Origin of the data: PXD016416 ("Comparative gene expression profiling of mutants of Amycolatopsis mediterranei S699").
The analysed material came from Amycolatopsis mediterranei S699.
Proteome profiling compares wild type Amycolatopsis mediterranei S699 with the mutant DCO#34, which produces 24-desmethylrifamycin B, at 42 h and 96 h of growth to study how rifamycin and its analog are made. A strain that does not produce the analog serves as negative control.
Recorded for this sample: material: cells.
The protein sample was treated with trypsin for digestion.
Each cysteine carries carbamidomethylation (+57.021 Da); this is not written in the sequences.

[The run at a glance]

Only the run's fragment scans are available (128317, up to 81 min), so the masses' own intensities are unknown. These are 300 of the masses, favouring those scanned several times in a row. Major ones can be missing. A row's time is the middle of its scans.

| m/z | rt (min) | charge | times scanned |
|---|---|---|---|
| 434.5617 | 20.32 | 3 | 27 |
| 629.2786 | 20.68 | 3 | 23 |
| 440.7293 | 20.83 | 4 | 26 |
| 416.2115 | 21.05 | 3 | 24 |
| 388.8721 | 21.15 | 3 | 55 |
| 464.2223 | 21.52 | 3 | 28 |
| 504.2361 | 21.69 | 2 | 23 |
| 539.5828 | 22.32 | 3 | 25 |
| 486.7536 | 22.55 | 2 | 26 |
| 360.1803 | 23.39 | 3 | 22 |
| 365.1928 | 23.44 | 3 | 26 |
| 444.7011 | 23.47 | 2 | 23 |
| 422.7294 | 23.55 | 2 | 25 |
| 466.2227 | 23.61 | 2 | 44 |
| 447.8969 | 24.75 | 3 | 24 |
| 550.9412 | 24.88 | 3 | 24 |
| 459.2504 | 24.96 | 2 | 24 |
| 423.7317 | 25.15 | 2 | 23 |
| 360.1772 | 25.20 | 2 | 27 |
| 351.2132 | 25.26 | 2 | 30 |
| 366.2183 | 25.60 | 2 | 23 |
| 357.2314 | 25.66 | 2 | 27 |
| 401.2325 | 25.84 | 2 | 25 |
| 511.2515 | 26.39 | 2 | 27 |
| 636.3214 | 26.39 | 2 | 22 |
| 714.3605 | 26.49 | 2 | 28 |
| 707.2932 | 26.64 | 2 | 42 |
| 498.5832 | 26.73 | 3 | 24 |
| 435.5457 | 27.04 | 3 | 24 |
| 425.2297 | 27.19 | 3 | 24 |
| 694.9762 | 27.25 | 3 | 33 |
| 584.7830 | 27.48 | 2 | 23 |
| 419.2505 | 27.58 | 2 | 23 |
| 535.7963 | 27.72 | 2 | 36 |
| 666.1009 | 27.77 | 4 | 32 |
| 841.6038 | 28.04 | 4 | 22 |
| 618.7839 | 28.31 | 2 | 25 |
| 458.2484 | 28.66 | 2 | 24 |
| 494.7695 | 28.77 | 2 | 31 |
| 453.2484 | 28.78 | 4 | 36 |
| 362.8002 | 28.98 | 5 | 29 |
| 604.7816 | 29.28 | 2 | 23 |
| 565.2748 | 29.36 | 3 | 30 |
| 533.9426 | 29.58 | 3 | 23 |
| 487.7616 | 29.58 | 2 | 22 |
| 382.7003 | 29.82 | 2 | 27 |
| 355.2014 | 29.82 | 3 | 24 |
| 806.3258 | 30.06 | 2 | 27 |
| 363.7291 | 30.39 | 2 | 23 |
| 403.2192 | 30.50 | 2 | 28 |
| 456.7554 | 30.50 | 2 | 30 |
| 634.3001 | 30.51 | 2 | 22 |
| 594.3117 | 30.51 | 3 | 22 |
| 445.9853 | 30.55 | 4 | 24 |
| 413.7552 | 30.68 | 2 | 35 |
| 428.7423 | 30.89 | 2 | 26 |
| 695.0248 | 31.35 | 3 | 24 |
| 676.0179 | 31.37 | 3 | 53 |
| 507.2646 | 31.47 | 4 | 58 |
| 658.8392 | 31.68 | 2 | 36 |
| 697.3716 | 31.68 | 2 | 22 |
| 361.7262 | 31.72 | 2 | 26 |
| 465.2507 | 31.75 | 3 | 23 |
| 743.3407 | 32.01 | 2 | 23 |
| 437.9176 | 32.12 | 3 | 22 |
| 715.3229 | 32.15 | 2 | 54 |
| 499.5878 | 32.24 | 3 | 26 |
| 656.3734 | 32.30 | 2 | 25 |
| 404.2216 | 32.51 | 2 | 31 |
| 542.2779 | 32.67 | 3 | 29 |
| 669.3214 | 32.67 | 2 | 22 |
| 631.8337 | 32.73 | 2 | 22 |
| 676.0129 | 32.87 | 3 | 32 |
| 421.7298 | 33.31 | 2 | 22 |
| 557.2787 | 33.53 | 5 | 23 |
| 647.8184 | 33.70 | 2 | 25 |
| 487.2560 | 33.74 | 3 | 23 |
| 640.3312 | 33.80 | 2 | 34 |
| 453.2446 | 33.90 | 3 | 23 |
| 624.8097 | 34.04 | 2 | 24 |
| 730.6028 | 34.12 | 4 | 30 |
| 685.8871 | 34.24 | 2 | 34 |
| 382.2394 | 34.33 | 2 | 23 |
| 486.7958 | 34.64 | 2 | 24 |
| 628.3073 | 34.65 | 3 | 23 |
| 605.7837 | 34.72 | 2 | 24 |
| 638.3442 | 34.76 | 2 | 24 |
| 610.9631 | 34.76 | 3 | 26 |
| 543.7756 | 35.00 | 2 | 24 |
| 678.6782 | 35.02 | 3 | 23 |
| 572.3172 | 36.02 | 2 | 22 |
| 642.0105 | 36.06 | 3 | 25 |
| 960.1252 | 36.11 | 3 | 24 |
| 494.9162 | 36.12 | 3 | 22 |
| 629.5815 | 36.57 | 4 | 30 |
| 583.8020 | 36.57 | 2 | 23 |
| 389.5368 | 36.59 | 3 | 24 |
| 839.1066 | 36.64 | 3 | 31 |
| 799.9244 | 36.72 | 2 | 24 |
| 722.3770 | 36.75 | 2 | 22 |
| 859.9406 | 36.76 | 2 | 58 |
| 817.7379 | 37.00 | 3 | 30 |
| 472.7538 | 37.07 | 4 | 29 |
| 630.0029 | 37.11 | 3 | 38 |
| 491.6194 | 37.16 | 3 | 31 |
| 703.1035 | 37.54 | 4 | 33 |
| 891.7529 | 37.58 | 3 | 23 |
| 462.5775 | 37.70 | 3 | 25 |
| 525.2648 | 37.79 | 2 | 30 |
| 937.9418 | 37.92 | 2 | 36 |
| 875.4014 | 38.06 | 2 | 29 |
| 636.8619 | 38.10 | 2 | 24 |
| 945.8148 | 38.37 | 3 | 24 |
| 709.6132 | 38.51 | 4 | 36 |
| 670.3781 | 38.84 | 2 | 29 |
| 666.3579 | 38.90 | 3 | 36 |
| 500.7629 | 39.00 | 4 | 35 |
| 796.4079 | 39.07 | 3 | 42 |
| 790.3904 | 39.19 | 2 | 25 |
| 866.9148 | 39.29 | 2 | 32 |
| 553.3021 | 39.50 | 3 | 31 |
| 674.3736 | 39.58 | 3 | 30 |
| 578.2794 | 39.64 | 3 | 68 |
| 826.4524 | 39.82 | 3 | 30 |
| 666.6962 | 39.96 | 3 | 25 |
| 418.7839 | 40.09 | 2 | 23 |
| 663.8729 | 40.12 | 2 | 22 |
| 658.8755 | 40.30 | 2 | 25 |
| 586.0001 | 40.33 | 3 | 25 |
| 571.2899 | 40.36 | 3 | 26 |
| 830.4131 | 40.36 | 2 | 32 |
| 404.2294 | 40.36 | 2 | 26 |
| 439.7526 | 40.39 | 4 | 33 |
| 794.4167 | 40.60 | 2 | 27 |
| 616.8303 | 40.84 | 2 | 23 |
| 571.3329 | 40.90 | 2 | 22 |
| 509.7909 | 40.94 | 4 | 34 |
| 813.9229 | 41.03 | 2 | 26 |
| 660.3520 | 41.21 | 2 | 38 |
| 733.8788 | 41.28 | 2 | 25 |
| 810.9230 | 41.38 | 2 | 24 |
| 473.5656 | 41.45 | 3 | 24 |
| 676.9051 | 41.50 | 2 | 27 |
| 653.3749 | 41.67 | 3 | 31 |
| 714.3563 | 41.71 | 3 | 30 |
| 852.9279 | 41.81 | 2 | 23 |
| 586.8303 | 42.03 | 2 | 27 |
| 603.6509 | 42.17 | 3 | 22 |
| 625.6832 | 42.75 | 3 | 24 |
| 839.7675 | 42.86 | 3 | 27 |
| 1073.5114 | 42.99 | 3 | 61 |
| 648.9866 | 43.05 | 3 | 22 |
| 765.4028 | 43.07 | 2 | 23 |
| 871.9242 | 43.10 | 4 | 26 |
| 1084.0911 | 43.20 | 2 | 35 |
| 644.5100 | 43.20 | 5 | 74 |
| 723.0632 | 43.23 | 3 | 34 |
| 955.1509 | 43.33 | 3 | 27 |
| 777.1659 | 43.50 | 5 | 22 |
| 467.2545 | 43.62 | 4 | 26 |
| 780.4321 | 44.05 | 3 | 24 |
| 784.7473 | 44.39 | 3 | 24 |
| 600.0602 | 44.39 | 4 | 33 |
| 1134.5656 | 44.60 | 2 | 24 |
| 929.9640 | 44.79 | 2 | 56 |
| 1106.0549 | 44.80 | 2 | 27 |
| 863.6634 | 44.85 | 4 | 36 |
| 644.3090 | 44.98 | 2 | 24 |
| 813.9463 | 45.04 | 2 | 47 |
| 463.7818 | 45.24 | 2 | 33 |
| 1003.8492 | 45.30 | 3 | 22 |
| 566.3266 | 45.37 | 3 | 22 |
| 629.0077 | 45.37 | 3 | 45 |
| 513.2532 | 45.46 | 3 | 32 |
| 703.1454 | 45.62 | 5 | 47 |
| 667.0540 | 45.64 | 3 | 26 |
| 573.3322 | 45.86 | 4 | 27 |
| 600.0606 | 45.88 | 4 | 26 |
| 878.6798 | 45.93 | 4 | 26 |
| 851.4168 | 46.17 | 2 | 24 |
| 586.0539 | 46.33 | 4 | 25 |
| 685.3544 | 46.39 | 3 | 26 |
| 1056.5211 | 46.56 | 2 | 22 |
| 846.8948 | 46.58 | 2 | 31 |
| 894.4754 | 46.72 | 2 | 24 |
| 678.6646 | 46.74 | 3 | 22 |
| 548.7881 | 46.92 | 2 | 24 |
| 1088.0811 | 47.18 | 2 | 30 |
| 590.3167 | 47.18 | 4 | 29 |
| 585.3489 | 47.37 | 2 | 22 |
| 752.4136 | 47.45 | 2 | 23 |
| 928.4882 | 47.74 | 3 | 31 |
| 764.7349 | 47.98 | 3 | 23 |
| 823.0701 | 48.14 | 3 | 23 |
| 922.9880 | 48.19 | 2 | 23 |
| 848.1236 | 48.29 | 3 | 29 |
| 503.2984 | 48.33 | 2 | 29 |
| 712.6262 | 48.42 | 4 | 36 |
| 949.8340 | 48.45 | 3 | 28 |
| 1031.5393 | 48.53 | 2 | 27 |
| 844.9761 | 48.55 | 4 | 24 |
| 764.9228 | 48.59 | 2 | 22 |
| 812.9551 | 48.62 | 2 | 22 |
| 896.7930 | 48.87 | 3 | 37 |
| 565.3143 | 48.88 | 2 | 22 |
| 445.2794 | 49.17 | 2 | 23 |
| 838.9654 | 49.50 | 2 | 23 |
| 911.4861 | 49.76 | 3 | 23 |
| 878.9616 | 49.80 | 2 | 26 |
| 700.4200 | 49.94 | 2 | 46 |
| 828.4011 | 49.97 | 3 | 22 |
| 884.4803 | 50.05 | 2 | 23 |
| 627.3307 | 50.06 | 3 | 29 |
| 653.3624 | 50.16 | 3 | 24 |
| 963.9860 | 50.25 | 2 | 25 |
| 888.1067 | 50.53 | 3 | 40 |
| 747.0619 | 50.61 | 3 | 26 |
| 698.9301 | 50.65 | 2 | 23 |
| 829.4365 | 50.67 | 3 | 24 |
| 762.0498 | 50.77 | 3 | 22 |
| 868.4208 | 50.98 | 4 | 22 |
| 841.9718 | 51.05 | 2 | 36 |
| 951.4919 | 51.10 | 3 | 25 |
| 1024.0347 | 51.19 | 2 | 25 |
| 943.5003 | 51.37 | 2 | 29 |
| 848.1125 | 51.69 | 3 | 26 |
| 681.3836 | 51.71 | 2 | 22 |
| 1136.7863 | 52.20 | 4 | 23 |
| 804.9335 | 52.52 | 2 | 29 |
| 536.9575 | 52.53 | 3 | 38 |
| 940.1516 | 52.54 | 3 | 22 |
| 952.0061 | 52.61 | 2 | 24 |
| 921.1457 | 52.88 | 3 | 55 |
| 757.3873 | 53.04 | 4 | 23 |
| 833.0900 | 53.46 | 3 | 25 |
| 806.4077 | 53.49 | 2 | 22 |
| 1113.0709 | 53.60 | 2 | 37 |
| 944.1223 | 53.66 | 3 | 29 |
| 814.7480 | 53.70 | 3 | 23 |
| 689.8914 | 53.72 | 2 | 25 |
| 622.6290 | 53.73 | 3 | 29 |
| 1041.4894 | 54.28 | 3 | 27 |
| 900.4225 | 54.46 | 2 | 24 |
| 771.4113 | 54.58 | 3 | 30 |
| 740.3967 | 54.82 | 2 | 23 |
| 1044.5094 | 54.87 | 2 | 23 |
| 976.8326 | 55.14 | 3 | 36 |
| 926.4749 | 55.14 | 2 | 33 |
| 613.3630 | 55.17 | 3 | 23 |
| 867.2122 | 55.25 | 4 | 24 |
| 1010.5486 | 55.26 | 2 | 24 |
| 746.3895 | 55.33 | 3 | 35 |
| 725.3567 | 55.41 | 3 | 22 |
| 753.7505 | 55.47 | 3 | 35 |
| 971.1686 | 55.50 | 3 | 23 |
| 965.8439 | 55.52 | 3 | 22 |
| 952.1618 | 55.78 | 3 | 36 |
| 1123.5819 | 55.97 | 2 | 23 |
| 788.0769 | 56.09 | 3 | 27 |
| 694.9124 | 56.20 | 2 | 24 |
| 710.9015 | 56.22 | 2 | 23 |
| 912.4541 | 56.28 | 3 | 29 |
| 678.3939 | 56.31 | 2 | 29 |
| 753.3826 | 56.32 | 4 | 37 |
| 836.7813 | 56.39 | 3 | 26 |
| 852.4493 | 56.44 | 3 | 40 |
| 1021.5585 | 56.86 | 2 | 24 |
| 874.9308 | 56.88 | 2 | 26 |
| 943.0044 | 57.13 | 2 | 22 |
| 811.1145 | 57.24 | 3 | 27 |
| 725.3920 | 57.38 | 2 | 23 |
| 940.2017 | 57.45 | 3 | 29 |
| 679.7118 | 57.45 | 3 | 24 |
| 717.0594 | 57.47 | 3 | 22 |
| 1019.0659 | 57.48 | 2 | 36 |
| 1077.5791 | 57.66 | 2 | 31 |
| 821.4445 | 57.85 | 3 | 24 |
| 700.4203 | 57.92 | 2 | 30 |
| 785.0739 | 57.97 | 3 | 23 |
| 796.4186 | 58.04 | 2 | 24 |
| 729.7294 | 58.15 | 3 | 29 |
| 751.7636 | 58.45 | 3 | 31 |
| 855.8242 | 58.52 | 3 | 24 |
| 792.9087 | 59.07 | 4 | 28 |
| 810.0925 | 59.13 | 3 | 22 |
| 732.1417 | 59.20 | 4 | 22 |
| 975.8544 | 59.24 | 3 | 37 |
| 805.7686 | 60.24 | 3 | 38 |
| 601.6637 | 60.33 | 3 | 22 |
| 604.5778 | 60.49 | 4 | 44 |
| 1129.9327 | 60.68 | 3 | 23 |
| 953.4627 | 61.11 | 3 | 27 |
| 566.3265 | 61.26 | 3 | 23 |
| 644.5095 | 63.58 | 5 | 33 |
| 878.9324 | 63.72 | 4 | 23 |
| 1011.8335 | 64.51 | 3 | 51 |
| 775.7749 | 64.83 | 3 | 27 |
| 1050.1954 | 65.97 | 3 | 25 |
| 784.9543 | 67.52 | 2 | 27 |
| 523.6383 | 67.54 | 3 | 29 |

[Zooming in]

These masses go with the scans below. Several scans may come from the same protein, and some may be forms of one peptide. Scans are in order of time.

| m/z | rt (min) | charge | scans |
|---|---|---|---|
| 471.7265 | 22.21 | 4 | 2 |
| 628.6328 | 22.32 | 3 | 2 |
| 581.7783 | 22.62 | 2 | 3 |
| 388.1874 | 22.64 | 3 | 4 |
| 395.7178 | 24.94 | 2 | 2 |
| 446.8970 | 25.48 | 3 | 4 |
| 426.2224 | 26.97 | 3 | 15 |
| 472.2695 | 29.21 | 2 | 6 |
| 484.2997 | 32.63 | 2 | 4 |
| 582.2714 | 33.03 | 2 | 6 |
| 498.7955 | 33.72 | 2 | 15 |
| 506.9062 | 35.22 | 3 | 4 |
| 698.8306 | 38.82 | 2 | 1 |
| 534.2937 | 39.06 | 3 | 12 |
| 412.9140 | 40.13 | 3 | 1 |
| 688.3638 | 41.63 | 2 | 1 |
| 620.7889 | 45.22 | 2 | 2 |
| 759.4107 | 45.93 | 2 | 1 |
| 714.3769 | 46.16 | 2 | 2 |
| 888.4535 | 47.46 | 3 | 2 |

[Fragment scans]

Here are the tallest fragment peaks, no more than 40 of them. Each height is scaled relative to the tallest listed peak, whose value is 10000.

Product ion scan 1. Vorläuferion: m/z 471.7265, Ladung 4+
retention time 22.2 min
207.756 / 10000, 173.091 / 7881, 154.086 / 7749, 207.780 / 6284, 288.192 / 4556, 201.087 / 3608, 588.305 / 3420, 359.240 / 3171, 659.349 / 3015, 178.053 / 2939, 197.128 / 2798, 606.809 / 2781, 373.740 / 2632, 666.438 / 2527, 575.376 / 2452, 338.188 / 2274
Fragment annotation: a2 173.091 | b2 201.087 | y3 359.240 | y5 588.305 | y12-NH3^2 606.809 | y6 659.349
Candidate peptides:
#1 AETESHQAAGDKANDAIR	tentative
From: Glutamate dehydrogenase (RAM_35035, A0A9R0UC81), if the peptide is right

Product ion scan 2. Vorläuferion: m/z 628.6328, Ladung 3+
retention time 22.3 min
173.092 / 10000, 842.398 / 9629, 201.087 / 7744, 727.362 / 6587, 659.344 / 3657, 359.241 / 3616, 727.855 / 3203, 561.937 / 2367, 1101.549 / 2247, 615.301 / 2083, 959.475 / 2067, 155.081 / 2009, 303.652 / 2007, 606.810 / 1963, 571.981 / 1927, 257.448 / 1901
Fragment annotation: a2 173.092 | b2 201.087 | y3 359.241 | y16^3 561.937 | y12-NH3^2 606.810 | y6 659.344 | y14^2 727.362 | y16^2 842.398 | y9 959.475 | y11 1101.549
Candidate peptides:
#1 AETESHQAAGDKANDAIR	good
From: Glutamate dehydrogenase (RAM_35035, A0A9R0UC81)

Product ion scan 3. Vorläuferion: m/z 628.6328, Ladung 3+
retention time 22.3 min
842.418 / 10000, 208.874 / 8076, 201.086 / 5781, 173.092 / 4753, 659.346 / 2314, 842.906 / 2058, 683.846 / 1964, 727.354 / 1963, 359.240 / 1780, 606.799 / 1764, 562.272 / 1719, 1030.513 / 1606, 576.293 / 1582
The same precursor as scan 2 and at about the same time. Shared peaks include that scan's b2, y3, y6, y14^2 and y16^2.
Fragment annotation: a2 173.092 | b2 201.086 | y3 359.240 | y12-NH3^2 606.799 | y6 659.346 | y13^2 683.846 | y14^2 727.354 | y16^2 842.418 | y10 1030.513
Candidate peptides:
#1 AETESHQAAGDKANDAIR	good
From: Glutamate dehydrogenase (RAM_35035, A0A9R0UC81)

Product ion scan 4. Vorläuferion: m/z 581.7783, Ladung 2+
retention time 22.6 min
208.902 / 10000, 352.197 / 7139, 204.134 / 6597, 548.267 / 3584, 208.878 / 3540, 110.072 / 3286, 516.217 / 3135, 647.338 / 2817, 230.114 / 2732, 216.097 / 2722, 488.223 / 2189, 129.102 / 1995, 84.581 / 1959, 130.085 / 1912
Fragment annotation: Imm-H 110.072 | y1-H2O 129.102 | y1-NH3 130.085 | y2 204.134 | b2 216.097 | internal-TGA 230.114 | a4 488.223 | b4 516.217 | y6 548.267 | y7 647.338
Candidate peptides:
#1 TNYHVTGADGK	good
From: Glutamate dehydrogenase (RAM_35035, A0A9R0UC81)

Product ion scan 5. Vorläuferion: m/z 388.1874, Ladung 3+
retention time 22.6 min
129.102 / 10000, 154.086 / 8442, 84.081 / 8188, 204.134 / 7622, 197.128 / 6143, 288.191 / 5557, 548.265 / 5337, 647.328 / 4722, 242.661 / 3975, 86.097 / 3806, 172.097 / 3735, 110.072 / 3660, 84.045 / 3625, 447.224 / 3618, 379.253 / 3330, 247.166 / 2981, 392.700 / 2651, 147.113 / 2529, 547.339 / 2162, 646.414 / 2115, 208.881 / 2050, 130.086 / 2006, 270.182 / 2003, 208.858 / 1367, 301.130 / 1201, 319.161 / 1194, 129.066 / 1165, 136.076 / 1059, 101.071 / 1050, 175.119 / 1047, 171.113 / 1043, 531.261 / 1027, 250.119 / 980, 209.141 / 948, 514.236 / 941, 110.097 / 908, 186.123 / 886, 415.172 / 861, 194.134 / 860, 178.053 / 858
Same neutral mass as scan 4, in a different charge state and at about the same time. Recurring here: scan 4's y2, y6 and y7.
Fragment annotation: Imm-K-NH3 84.081 | Imm-H 110.072 | y1-H2O 129.102 | y1-NH3 130.086 | Imm-Y 136.076 | y1 147.113 | y2-H2O 186.123 | y2 204.134 | y3 319.161 | y8^2 392.700 | internal-NYH 415.172 | y5 447.224 | y10^2 531.261 | y6 548.265 | y7 647.328
Candidate peptides:
#1 TNYHVTGADGK	firm
From: Glutamate dehydrogenase (RAM_35035, A0A9R0UC81)

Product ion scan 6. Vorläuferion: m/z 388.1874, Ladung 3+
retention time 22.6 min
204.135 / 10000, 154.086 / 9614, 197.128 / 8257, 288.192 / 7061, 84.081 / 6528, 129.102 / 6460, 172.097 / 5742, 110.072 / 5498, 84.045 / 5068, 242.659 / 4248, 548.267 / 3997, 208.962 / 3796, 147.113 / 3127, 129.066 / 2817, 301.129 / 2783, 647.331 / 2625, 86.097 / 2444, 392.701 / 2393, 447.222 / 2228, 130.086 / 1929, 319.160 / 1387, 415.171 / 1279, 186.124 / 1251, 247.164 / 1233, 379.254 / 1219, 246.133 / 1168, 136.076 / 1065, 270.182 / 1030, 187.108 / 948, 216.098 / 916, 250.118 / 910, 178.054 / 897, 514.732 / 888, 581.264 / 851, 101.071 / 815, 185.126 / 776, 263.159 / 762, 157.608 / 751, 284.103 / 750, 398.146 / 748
Same precursor as scan 5 and at about the same time. Shared peaks include that scan's y1, y2, y3, y5, y6, y7 and y8^2.
Fragment annotation: Imm-K-NH3 84.081 | Imm-H 110.072 | y1-H2O 129.102 | y1-NH3 130.086 | Imm-Y 136.076 | y1 147.113 | y2-H2O 186.124 | y2-NH3 187.108 | y2 204.135 | b2 216.098 | y3 319.160 | y8^2 392.701 | internal-NYH 415.171 | y5 447.222 | y6 548.267 | y7 647.331
Candidate peptides:
#1 TNYHVTGADGK	firm
From: Glutamate dehydrogenase (RAM_35035, A0A9R0UC81)

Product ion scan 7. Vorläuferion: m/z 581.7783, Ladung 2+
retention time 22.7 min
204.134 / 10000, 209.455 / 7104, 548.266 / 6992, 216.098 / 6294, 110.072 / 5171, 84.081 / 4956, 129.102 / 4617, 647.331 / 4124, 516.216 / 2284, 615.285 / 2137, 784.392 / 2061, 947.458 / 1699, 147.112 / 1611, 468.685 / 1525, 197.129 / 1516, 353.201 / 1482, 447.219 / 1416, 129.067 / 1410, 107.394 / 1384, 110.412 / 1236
Same precursor as scan 4 and at about the same time. Shared peaks include scan 4's b2, b4, y2, y6 and y7.
Fragment annotation: Imm-K-NH3 84.081 | Imm-H 110.072 | internal-GA 129.067 | y1-H2O 129.102 | y1 147.112 | y2 204.134 | b2 216.098 | y5 447.219 | b4 516.216 | y6 548.266 | b5 615.285 | y7 647.331 | y8 784.392 | y9 947.458
Candidate peptides:
#1 TNYHVTGADGK	firm
From: Glutamate dehydrogenase (RAM_35035, A0A9R0UC81)

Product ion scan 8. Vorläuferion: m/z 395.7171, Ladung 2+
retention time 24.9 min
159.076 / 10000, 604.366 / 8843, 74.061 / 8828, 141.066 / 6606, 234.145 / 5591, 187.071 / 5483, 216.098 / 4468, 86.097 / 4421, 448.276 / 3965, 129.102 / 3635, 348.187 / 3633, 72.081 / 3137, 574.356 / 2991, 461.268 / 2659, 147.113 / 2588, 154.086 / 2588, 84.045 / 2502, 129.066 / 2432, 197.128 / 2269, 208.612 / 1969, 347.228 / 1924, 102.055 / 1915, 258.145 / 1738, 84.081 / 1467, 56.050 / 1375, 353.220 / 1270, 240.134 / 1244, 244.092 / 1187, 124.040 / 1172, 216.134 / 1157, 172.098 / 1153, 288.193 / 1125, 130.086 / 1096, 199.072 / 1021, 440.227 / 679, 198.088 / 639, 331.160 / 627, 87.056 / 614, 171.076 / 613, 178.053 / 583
Fragment annotation: Imm-V 72.081 | Imm-T 74.061 | Imm-E-H2O 84.045 | Imm-K-NH3 84.081 | Imm-L/I 86.097 | Imm-E 102.055 | y1-H2O 129.102 | y1-NH3 130.086 | y1 147.113 | a2 159.076 | b2 187.071 | a3 216.098 | y2-H2O 216.134 | y2 234.145 | internal-GVT-H2O 240.134 | b3 244.092 | internal-GVT 258.145 | y3 347.228 | y4 448.276 | y6 604.366
Candidate peptides:
#1 GEGVTLSK	good
From: Glutamate dehydrogenase (RAM_35035, A0A9R0UC81)

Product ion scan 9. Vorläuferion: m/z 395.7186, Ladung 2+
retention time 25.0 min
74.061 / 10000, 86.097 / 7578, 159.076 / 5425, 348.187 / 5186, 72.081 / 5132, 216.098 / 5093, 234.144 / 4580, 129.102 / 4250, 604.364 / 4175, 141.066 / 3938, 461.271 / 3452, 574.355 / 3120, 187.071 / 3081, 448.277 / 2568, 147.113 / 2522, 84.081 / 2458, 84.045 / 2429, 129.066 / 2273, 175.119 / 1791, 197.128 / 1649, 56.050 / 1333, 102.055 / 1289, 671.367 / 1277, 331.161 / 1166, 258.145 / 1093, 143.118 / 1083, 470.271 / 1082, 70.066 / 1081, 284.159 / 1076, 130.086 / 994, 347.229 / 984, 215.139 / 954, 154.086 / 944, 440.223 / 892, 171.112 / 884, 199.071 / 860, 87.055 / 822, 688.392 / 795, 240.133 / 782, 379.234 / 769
Same precursor as scan 8 and at about the same time. Recurring here: scan 8's b2, y1, y2, y3, y4 and y6.
Fragment annotation: Imm-V 72.081 | Imm-T 74.061 | Imm-E-H2O 84.045 | Imm-K-NH3 84.081 | Imm-L/I 86.097 | Imm-E 102.055 | y1-H2O 129.102 | y1-NH3 130.086 | y1 147.113 | a2 159.076 | b2 187.071 | internal-TL-H2O 197.128 | internal-TL 215.139 | a3 216.098 | y2 234.144 | internal-GVT-H2O 240.133 | internal-GVT 258.145 | y3 347.229 | y4 448.277 | y6 604.364
Candidate peptides:
#1 GEGVTLSK	firm
From: Glutamate dehydrogenase (RAM_35035, A0A9R0UC81)

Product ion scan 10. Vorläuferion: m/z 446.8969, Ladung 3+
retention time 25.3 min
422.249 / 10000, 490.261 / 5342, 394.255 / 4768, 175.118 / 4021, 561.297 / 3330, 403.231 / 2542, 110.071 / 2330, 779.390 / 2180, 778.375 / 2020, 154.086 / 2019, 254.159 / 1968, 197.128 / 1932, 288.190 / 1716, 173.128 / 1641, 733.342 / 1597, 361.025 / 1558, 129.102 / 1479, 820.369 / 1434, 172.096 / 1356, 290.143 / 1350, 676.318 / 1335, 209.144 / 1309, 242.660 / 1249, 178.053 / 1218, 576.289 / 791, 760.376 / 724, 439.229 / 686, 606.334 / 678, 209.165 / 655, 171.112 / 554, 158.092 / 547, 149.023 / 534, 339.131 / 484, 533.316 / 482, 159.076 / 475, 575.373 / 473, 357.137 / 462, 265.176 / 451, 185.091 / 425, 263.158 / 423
Fragment annotation: y1-NH3 158.092 | internal-AS 159.076 | y1 175.118 | internal-PS 185.091 | b2 254.159 | y2 290.143 | internal-PSGD 357.137 | a4 394.255 | y3 403.231 | b4 422.249 | y4 490.261 | y5 561.297 | b6 606.334 | y6 676.318 | y7 733.342 | b8-H2O 760.376 | b8 778.375 | y8 820.369
Candidate peptides:
#1 RPPAPSGDASIDR	firm
From: Glutamate dehydrogenase (RAM_35035, A0A9R0UC81)

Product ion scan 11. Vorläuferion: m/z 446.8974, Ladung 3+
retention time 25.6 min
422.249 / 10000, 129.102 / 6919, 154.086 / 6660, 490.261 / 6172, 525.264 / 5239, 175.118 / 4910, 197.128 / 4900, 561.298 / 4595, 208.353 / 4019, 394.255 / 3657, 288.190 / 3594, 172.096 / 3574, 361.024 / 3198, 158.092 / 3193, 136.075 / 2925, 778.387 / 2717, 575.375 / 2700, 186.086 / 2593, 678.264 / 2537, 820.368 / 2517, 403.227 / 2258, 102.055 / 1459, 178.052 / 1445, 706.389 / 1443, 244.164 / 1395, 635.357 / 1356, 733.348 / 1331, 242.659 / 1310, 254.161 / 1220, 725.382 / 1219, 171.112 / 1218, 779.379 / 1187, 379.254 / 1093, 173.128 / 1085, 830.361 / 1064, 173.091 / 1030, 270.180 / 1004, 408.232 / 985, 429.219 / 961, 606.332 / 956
Same precursor as scan 10 and at about the same time. Shared peaks include scan 10's b6, b8, y1, y3, y4, y5, y7 and y8.
Fragment annotation: y1-NH3 158.092 | y1 175.118 | b2 254.161 | a4 394.255 | y3 403.227 | b4 422.249 | y4 490.261 | b11^2 525.264 | y5 561.298 | b6 606.332 | y7 733.348 | b8 778.387 | y8 820.368
Candidate peptides:
#1 RPPAPSGDASIDR	firm
From: Glutamate dehydrogenase (RAM_35035, A0A9R0UC81)

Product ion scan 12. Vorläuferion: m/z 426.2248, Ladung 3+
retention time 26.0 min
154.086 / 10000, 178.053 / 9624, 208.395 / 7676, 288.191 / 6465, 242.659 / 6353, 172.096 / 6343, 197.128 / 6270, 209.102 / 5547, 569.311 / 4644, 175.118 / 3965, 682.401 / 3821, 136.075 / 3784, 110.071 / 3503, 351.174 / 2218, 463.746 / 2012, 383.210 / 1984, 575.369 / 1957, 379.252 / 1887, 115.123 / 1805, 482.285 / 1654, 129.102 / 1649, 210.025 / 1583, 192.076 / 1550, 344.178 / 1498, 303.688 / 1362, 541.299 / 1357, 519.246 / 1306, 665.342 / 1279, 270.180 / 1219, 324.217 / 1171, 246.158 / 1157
Fragment annotation: Imm-H 110.071 | y1 175.118 | b2 209.102 | y2 246.158 | b4 351.174 | y3 383.210 | y8^2 463.746 | y4 482.285 | y5 569.311 | y6 682.401
Candidate peptides:
#1 AHAAPM[+15.9949]LSVHAR	firm
From: Glutamate dehydrogenase (RAM_35035, A0A9R0UC81)

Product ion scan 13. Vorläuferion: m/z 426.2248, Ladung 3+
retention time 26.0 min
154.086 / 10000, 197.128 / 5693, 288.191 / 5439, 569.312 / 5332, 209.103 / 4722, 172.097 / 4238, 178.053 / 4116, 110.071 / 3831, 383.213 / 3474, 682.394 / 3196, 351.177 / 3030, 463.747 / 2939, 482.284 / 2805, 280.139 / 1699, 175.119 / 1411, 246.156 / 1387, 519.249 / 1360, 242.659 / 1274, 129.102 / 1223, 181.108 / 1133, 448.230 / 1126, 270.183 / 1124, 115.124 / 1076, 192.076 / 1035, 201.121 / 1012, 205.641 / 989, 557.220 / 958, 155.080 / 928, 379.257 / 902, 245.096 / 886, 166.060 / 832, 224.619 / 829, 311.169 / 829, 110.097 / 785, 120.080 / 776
The same precursor as scan 12 and at about the same time. Recurring here: scan 12's b4, y1, y2, y3, y4, y5, y6 and y8^2.
Fragment annotation: Imm-H 110.071 | y1 175.119 | a2 181.108 | b2 209.103 | b5^2 224.619 | internal-PM[+15.9949] 245.096 | y2 246.156 | b3 280.139 | b4 351.177 | y3 383.213 | b5 448.230 | y8^2 463.747 | y4 482.284 | y5 569.312 | y6 682.394
Candidate peptides:
#1 AHAAPM[+15.9949]LSVHAR	firm
From: Glutamate dehydrogenase (RAM_35035, A0A9R0UC81)

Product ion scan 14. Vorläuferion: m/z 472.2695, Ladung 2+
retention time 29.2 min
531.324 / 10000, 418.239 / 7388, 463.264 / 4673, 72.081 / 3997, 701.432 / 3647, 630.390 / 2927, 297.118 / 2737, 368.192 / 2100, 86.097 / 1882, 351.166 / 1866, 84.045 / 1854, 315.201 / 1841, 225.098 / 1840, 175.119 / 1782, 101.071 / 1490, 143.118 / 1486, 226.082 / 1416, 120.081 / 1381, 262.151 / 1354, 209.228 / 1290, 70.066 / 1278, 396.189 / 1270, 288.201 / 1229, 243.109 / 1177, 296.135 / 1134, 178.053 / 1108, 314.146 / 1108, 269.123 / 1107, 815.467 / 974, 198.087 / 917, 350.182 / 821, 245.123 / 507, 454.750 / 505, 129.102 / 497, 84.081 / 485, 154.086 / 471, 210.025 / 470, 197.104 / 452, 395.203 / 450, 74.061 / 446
Fragment annotation: Imm-V 72.081 | Imm-Q-NH3 84.045 | Imm-L/I 86.097 | a1 101.071 | y1 175.119 | b2-H2O 225.098 | b2-NH3 226.082 | b2 243.109 | y2-NH3 245.123 | y2 262.151 | b3-H2O 296.135 | b3-NH3 297.118 | b3 314.146 | b4-H2O 395.203 | b4-NH3 396.189 | y4 418.239 | prec-H2O^2 463.264 | y5 531.324 | y6 630.390 | y7 701.432 | y8 815.467
Candidate peptides:
#1 QNAVLGVSR	firm
From: Glutamate dehydrogenase (RAM_35035, A0A9R0UC81)

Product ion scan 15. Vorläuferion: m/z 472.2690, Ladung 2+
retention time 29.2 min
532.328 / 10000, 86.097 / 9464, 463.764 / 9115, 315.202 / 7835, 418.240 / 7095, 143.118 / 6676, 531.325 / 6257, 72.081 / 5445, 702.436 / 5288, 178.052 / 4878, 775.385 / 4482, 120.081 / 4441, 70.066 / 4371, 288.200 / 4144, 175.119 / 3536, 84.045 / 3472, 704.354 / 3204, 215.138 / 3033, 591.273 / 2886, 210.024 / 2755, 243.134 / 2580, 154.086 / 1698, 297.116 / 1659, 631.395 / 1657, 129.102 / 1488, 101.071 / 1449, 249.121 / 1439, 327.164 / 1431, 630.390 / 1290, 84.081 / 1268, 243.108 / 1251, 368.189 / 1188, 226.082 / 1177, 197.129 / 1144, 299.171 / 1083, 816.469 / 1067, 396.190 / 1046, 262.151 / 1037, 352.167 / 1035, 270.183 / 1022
The same precursor as scan 14 and at about the same time. Shared peaks include that scan's b2, y1, y2, y4, y5 and y6.
Fragment annotation: Imm-V 72.081 | Imm-Q-NH3 84.045 | Imm-L/I 86.097 | a1 101.071 | y1 175.119 | b2-NH3 226.082 | b2 243.108 | y2 262.151 | internal-VLG 270.183 | b3-NH3 297.116 | b4-NH3 396.190 | y4 418.240 | y5 531.325 | y6 630.390
Candidate peptides:
#1 QNAVLGVSR	firm
From: Glutamate dehydrogenase (RAM_35035, A0A9R0UC81)

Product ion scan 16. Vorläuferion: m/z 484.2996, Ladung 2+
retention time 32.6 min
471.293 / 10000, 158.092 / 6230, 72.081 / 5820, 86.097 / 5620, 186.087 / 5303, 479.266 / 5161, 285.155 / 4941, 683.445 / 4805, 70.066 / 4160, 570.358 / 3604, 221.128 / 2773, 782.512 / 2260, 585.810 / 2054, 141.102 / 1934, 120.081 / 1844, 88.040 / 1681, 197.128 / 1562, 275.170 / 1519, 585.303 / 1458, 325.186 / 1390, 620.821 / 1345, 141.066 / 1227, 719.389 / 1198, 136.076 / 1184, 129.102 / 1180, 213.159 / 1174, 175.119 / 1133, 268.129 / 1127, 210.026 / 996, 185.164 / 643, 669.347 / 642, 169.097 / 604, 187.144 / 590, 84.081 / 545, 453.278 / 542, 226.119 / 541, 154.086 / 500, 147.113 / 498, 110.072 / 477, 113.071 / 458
Fragment annotation: Imm-P 70.066 | Imm-V 72.081 | Imm-K-NH3 84.081 | Imm-L/I 86.097 | y1-H2O 129.102 | y1 147.113 | a2 158.092 | internal-VI-CO 185.164 | b2 186.087 | internal-VP 197.128 | internal-VI 213.159 | b3-NH3 268.129 | y3 275.170 | b3 285.155 | internal-PVGA 325.186 | y5 471.293 | y6 570.358 | y7 683.445 | y8 782.512
Candidate peptides:
#1 NAVIVPVGAK	firm
From: Glutamate dehydrogenase (RAM_35035, A0A9R0UC81)

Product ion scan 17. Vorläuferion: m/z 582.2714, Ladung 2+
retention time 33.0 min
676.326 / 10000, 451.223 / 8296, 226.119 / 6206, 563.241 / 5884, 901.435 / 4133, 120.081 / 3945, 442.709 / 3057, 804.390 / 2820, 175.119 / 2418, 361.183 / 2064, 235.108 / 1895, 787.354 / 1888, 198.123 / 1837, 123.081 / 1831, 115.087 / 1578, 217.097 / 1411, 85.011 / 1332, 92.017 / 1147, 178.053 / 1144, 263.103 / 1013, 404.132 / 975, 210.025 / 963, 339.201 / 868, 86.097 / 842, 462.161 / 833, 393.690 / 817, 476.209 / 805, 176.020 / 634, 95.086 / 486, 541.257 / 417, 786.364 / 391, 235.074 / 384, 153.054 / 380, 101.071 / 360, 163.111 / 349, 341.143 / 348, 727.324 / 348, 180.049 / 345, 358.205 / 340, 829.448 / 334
Fragment annotation: Imm-L/I 86.097 | Imm-Q 101.071 | Imm-F 120.081 | y1 175.119 | internal-PQ-CO 198.123 | internal-PQ 226.119 | a2 235.108 | b2 263.103 | internal-PQL 339.201 | internal-DPQ 341.143 | y3 361.183 | y7-H2O^2 393.690 | y8-NH3^2 442.709 | y8^2 451.223 | y4 476.209 | y5 563.241 | y6 676.326 | y7-NH3 787.354 | y7 804.390 | y8 901.435
Candidate peptides:
#1 FDPQLSDADR	firm
From: Glutamate dehydrogenase (RAM_35035, A0A9R0UC81)

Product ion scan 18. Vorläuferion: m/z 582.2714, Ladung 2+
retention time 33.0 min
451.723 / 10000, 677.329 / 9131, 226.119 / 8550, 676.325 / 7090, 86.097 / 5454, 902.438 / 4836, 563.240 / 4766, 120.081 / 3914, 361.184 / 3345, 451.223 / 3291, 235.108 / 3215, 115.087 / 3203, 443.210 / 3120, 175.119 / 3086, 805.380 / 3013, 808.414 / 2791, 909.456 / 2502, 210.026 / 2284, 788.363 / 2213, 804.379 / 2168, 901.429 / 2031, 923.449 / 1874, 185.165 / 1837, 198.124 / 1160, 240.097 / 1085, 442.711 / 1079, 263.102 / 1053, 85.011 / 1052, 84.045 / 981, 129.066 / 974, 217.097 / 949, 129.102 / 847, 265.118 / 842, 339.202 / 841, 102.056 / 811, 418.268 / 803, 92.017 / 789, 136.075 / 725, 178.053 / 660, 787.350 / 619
The same precursor as scan 17 and at about the same time. Shared peaks include scan 17's b2, y1, y3, y5, y6, y7, y8 and y8^2.
Fragment annotation: Imm-Q-NH3 84.045 | Imm-L/I 86.097 | Imm-F 120.081 | y1 175.119 | a2 235.108 | b2 263.102 | internal-PQL 339.202 | y3 361.184 | y8-NH3^2 442.711 | y8^2 451.223 | y5 563.240 | y6 676.325 | y7-NH3 787.350 | y7 804.379 | y8 901.429
Candidate peptides:
#1 FDPQLSDADR	firm
From: Glutamate dehydrogenase (RAM_35035, A0A9R0UC81)

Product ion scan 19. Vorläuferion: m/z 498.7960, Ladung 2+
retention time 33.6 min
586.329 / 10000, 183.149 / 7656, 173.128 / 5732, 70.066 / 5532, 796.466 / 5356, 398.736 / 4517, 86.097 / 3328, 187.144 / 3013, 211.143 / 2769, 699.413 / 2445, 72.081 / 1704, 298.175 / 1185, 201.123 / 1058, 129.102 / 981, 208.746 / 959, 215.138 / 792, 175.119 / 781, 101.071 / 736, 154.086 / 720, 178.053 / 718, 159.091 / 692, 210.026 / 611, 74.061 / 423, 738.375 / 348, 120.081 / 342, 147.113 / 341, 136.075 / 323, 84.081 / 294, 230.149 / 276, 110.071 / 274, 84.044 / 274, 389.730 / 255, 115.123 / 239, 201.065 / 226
Fragment annotation: Imm-P 70.066 | Imm-V 72.081 | Imm-Q-NH3 84.044 | Imm-L/I 86.097 | Imm-Q 101.071 | a2 173.128 | y1 175.119 | internal-IP-CO 183.149 | b2 201.123 | internal-IP 211.143 | b3 298.175 | y7-H2O^2 389.730 | y7^2 398.736 | y5 586.329 | y6 699.413 | y7 796.466
Candidate peptides:
#1 SIPISPQVR	firm
From: Glutamate dehydrogenase (RAM_35035, A0A9R0UC81)

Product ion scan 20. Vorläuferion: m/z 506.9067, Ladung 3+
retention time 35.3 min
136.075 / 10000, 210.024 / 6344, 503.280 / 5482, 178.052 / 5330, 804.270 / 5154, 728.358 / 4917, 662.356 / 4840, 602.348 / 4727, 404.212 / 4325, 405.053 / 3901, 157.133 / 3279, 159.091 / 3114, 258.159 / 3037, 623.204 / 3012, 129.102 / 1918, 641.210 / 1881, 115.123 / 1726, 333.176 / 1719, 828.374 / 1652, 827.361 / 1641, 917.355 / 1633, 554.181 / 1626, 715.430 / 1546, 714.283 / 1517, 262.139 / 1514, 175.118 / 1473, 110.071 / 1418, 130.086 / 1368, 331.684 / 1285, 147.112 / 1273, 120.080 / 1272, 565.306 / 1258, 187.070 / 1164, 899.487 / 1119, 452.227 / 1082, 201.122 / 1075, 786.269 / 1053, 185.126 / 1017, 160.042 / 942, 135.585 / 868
Fragment annotation: Imm-H 110.071 | y1-H2O 129.102 | y1-NH3 130.086 | Imm-Y 136.075 | y1 147.112 | internal-DA 187.070 | y2 262.139 | y3 333.176 | y4 404.212 | y5 503.280 | b5 554.181 | y6 602.348 | b6-H2O 623.204 | b6 641.210 | y7 715.430 | b7-H2O 786.269 | b7 804.270 | b8 917.355
Candidate peptides:
#1 HDADDSYLVVAADK	firm
From: Glutamate dehydrogenase (RAM_35035, A0A9R0UC81)

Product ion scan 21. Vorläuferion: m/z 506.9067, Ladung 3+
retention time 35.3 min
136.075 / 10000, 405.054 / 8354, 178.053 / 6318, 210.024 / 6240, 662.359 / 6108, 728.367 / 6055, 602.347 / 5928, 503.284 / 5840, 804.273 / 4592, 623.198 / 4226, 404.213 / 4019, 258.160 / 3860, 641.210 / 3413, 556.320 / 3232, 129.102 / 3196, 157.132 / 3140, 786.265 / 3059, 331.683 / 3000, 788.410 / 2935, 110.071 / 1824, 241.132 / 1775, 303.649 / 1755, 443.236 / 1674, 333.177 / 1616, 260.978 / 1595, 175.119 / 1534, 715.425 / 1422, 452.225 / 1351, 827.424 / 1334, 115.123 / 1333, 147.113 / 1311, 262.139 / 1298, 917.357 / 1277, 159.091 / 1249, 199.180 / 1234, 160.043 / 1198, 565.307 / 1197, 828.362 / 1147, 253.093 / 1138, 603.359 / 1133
The same precursor as scan 20 and at about the same time. Recurring here: scan 20's b8, y1, y2, y3, y4, y5, y6 and y7.
Fragment annotation: Imm-H 110.071 | y1-H2O 129.102 | Imm-Y 136.075 | y1 147.113 | b2 253.093 | y2 262.139 | y3 333.177 | y4 404.213 | y5 503.284 | y6 602.347 | b6-H2O 623.198 | b6 641.210 | y7 715.425 | b7-H2O 786.265 | b7 804.273 | b8 917.357
Candidate peptides:
#1 HDADDSYLVVAADK	firm
From: Glutamate dehydrogenase (RAM_35035, A0A9R0UC81)

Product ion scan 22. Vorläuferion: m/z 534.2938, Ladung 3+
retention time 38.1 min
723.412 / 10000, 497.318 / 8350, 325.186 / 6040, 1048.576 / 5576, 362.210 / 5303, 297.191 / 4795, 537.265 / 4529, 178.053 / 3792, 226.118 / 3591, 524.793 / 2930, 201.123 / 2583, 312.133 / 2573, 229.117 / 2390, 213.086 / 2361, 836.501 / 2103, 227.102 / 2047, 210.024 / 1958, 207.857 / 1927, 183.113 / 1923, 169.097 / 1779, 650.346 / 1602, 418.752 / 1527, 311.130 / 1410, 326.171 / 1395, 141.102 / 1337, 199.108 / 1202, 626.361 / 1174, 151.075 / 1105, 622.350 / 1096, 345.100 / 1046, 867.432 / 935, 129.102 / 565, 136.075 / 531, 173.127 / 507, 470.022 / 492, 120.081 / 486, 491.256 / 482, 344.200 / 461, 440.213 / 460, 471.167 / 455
Fragment annotation: y1-H2O 129.102 | internal-PA-CO 141.102 | internal-PA 169.097 | internal-PE-CO 199.108 | a2 201.123 | internal-DP 213.086 | internal-PAG 226.118 | internal-PE 227.102 | b2 229.117 | internal-PAGV 325.186 | b3 326.171 | y6^2 362.210 | y7^2 418.752 | y4 497.318 | y9^2 524.793 | internal-PAGVPD 537.265 | a7 622.350 | y5 626.361 | b7 650.346 | y6 723.412 | y7 836.501 | y9 1048.576
Candidate peptides:
#1 LDPAGVPDLPEPRPK	firm
From: Glutamate dehydrogenase (RAM_35035, A0A9R0UC81)

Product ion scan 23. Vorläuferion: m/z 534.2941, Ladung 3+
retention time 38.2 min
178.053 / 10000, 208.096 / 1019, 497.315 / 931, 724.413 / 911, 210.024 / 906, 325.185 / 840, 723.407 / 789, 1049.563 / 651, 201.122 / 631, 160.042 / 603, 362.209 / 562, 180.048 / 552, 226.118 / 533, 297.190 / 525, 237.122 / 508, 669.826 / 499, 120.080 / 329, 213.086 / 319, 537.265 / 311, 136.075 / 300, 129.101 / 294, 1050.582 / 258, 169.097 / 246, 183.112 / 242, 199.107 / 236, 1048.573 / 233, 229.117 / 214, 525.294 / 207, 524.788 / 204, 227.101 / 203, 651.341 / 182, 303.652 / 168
Same precursor as scan 22 and at about the same time. The peaks in common include scan 22's b2, y4, y6, y6^2, y9 and y9^2.
Fragment annotation: y1-H2O 129.101 | a2 201.122 | b2 229.117 | y6^2 362.209 | y4 497.315 | y9^2 524.788 | y9^2 M+1 525.294 | y6 723.407 | y9 1048.573
Candidate peptides:
#1 LDPAGVPDLPEPRPK	good
From: Glutamate dehydrogenase (RAM_35035, A0A9R0UC81)

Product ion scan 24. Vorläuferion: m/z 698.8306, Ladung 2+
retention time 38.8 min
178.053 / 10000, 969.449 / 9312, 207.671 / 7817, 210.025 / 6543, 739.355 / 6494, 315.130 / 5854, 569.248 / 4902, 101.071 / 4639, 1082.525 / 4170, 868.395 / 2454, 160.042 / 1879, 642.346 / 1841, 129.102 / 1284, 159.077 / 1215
Fragment annotation: Imm-Q 101.071 | a2 159.077 | b3 315.130 | y4 569.248 | y6 739.355 | y7 868.395 | y8 969.449 | y9 1082.525
Candidate peptides:
#1 DAQLTEGIACYR	good
From: Glutamate dehydrogenase (RAM_35035, A0A9R0UC81)

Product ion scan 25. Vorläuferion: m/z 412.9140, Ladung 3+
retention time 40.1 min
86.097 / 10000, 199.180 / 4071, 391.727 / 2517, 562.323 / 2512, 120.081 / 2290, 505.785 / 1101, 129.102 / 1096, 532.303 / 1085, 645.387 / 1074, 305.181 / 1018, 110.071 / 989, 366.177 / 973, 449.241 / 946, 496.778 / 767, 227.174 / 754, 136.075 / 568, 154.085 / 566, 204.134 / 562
Fragment annotation: Imm-L/I 86.097 | Imm-H 110.071 | y1-H2O 129.102 | a2 199.180 | y2 204.134 | b2 227.174 | y3 305.181 | internal-LDH 366.177 | y7^2 391.727 | y8^2 449.241 | y9-H2O^2 496.778 | y9^2 505.785 | y5 532.303 | y10^2 562.323 | y6 645.387
Candidate peptides:
#1 ILLDHLVQTGK	firm
From: Glutamate dehydrogenase (RAM_35035, A0A9R0UC81)

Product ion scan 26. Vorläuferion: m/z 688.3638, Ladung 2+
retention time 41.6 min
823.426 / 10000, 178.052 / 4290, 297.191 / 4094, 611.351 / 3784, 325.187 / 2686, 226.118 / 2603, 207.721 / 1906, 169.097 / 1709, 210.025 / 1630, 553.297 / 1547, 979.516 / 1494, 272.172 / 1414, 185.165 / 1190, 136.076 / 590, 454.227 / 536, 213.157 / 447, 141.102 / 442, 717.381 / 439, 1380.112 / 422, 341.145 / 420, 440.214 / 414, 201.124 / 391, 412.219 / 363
Relative to scan 22, this peptide measures about 225.15 Da lighter. Moved by the same mass, divided by the ion's charge: that scan's y4 to 272.172 (y2 here), y7 to 611.351 (y5 here), y9 to 823.426 (y7 here), y9^2 to 412.219 (y7^2 here).
Fragment annotation: internal-PA-CO 141.102 | internal-PA 169.097 | a2 201.124 | internal-PAG 226.118 | y2 272.172 | internal-PAGV 325.187 | internal-DPAG 341.145 | y7^2 412.219 | b5 454.227 | b6 553.297 | y5 611.351 | y7 823.426 | y9 979.516
Candidate peptides:
#1 LDPAGVPDLPEPR	good
From: Glutamate dehydrogenase (RAM_35035, A0A9R0UC81)

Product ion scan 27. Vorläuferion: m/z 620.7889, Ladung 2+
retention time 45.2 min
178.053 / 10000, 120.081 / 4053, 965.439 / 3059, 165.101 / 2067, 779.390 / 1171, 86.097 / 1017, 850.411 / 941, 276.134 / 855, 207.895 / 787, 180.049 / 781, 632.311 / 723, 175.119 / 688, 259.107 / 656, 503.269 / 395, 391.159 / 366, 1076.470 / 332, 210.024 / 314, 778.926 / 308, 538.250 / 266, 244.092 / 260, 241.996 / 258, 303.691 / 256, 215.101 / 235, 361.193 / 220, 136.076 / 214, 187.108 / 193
Fragment annotation: Imm-F 120.081 | y1 175.119 | internal-QD 244.092 | b2-NH3 259.107 | b2 276.134 | y2 361.193 | b3 391.159 | y4 503.269 | y9-H2O^2 538.250 | y5 632.311 | y6 779.390 | y7 850.411 | y8 965.439 | y9-NH3 1076.470
Candidate peptides:
#1 FQDAFEAAWR	firm
From: Glutamate dehydrogenase (RAM_35035, A0A9R0UC81)

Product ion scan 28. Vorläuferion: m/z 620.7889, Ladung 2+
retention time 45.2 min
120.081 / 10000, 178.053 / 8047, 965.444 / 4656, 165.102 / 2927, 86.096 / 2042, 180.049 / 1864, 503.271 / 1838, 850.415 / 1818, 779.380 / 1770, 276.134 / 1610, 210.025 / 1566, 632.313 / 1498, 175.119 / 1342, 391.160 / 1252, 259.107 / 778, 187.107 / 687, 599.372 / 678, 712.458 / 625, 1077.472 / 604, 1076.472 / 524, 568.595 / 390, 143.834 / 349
Same precursor as scan 27 and at about the same time. Shared peaks include scan 27's b2, b3, y1, y4, y5, y6, y7 and y8.
Fragment annotation: Imm-F 120.081 | y1 175.119 | b2-NH3 259.107 | b2 276.134 | b3 391.160 | y4 503.271 | y5 632.313 | y6 779.380 | y7 850.415 | y8 965.444 | y9-NH3 1076.472 | y9-NH3 M+1 1077.472
Candidate peptides:
#1 FQDAFEAAWR	firm
From: Glutamate dehydrogenase (RAM_35035, A0A9R0UC81)

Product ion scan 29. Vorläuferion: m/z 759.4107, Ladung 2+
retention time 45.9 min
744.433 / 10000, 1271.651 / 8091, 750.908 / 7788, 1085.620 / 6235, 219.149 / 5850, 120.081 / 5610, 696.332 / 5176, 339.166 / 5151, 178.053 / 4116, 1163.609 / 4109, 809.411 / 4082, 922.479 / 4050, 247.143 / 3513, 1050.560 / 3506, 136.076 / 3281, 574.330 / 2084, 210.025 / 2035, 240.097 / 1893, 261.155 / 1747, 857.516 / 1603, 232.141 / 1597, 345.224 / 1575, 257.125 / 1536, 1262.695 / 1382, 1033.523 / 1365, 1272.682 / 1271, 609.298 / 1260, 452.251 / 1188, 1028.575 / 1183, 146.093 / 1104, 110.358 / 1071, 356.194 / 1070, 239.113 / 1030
Fragment annotation: Imm-F 120.081 | a2 219.149 | y2 232.141 | b2 247.143 | y3 345.224 | y5 574.330 | y7 744.433 | prec-NH3^2 750.908 | y8 857.516 | y10 1028.575 | y11 1085.620 | y13 1271.651
Candidate peptides:
#1 VFGEGGNLGLTQLGR	firm
From: Glutamate dehydrogenase (RAM_35035, A0A9R0UC81)
Further peaks fit a co-eluting peptide: QQVLQLLSGYQGGK/2 at m/z 759.92, with b2 257.125 | y3 261.155 | b3 356.194 | y6 609.298 | y7 696.332 | y8 809.411 | y10 1050.560

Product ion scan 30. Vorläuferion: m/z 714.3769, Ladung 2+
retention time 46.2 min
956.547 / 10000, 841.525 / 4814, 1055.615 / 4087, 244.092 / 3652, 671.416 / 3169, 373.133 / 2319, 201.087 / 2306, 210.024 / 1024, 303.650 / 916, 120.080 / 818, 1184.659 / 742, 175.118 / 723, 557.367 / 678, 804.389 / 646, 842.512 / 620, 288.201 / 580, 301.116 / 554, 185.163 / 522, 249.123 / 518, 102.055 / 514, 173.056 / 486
Fragment annotation: Imm-E 102.055 | b2 173.056 | y1 175.118 | internal-AE 201.087 | b3 244.092 | y2 288.201 | b4 373.133 | y6 671.416 | y8 841.525 | y9 956.547 | y10 1055.615 | y11 1184.659
Candidate peptides:
#1 GDAEVDGLNGLVLR	firm
From: Glutamate dehydrogenase (RAM_35035, A0A9R0UC81)

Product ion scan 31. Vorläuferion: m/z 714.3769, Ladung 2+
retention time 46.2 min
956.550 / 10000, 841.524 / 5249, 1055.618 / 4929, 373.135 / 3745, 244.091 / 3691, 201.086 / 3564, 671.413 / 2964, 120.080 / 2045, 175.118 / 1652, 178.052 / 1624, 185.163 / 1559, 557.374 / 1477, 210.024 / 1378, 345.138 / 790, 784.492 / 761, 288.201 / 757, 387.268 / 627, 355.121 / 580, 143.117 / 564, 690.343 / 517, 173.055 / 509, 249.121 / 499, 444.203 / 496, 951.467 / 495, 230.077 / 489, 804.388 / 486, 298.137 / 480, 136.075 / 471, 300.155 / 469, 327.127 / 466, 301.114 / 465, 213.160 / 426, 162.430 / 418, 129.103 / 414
The same precursor as scan 30 and at about the same time. The peaks in common include scan 30's b3, b4, y1, y2, y6, y8, y9 and y10.
Fragment annotation: b2 173.055 | y1 175.118 | internal-LV-CO 185.163 | internal-AE 201.086 | internal-LV 213.160 | b3 244.091 | y2 288.201 | internal-AEV 300.155 | a4 345.138 | b4-H2O 355.121 | b4 373.135 | y3 387.268 | y5 557.374 | y6 671.413 | y7 784.492 | y8 841.524 | y9 956.550 | y10 1055.618
Candidate peptides:
#1 GDAEVDGLNGLVLR	firm
From: Glutamate dehydrogenase (RAM_35035, A0A9R0UC81)

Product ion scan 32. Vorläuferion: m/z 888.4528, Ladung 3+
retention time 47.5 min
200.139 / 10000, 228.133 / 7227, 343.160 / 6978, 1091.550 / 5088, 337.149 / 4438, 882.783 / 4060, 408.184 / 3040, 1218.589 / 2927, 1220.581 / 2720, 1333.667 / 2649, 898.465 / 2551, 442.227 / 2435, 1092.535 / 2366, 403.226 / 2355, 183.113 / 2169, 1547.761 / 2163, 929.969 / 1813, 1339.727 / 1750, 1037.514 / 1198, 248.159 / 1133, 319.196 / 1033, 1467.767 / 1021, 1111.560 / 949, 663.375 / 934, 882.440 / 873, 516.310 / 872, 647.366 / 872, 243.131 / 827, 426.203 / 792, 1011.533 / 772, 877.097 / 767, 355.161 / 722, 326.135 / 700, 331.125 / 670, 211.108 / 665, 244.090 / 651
Fragment annotation: a2 200.139 | b2-NH3 211.108 | b2 228.133 | internal-QD 244.090 | y2 248.159 | y3 319.196 | b4-NH3 355.161 | b5-NH3 426.203 | y6 647.366 | prec-H2O^3 882.440 | prec-NH3^3 882.783 | y8 898.465 | y16^2 929.969 | y9 1011.533 | y18^2 1037.514 | y22^2 1218.589 | y12 1339.727 | y13 1467.767
Candidate peptides:
#1 QVGSAFSQDYIQNTLLNHTQVATK	good
From: Glutamate dehydrogenase (RAM_35035, A0A9R0UC81)

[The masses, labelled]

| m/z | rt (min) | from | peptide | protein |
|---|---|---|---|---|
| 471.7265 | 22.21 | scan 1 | AETESHQAAGDKANDAIR (uncertain) | Glutamate dehydrogenase (A0A9R0UC81), if the peptide is right |
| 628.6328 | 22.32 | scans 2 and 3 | AETESHQAAGDKANDAIR | Glutamate dehydrogenase (A0A9R0UC81) |
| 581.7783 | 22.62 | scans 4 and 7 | TNYHVTGADGK | Glutamate dehydrogenase (A0A9R0UC81) |
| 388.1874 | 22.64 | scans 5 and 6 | TNYHVTGADGK | Glutamate dehydrogenase (A0A9R0UC81) |
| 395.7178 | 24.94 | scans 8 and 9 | GEGVTLSK | Glutamate dehydrogenase (A0A9R0UC81) |
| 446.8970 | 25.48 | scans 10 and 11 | RPPAPSGDASIDR | Glutamate dehydrogenase (A0A9R0UC81) |
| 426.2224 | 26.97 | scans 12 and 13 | AHAAPM[+15.9949]LSVHAR | Glutamate dehydrogenase (A0A9R0UC81) |
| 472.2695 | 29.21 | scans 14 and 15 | QNAVLGVSR | Glutamate dehydrogenase (A0A9R0UC81) |
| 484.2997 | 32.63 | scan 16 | NAVIVPVGAK | Glutamate dehydrogenase (A0A9R0UC81) |
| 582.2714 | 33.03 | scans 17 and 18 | FDPQLSDADR | Glutamate dehydrogenase (A0A9R0UC81) |
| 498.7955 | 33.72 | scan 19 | SIPISPQVR | Glutamate dehydrogenase (A0A9R0UC81) |
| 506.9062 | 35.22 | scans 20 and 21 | HDADDSYLVVAADK | Glutamate dehydrogenase (A0A9R0UC81) |
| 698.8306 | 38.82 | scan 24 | DAQLTEGIACYR | Glutamate dehydrogenase (A0A9R0UC81) |
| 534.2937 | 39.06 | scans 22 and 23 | LDPAGVPDLPEPRPK | Glutamate dehydrogenase (A0A9R0UC81) |
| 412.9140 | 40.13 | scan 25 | ILLDHLVQTGK | Glutamate dehydrogenase (A0A9R0UC81) |
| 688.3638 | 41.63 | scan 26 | LDPAGVPDLPEPR | Glutamate dehydrogenase (A0A9R0UC81) |
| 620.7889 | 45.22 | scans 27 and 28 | FQDAFEAAWR | Glutamate dehydrogenase (A0A9R0UC81) |
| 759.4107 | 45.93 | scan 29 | VFGEGGNLGLTQLGR | Glutamate dehydrogenase (A0A9R0UC81) |
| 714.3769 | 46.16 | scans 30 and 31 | GDAEVDGLNGLVLR | Glutamate dehydrogenase (A0A9R0UC81) |
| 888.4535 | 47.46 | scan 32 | QVGSAFSQDYIQNTLLNHTQVATK | Glutamate dehydrogenase (A0A9R0UC81) |

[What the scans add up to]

- Scans 2, 3, 4, 5, 6, 7, 8, 9, 10, 11, 12, 13, 14, 15, 16, 17, 18, 19, 20, 21, 22, 23, 24, 25, 26, 27, 28, 29, 30, 31 and 32: 18 peptides of Glutamate dehydrogenase (RAM_35035, A0A9R0UC81). These scans cover residues 608-615, 672-695, 715-738, 747-756, 796-806, 815-829, 878-887, 894-918, 945-958, 1103-1111, 1151-1168, 1178-1192, 1230-1240 and 1268-1288 of its 1668 residues. Scan 1 may belong here too.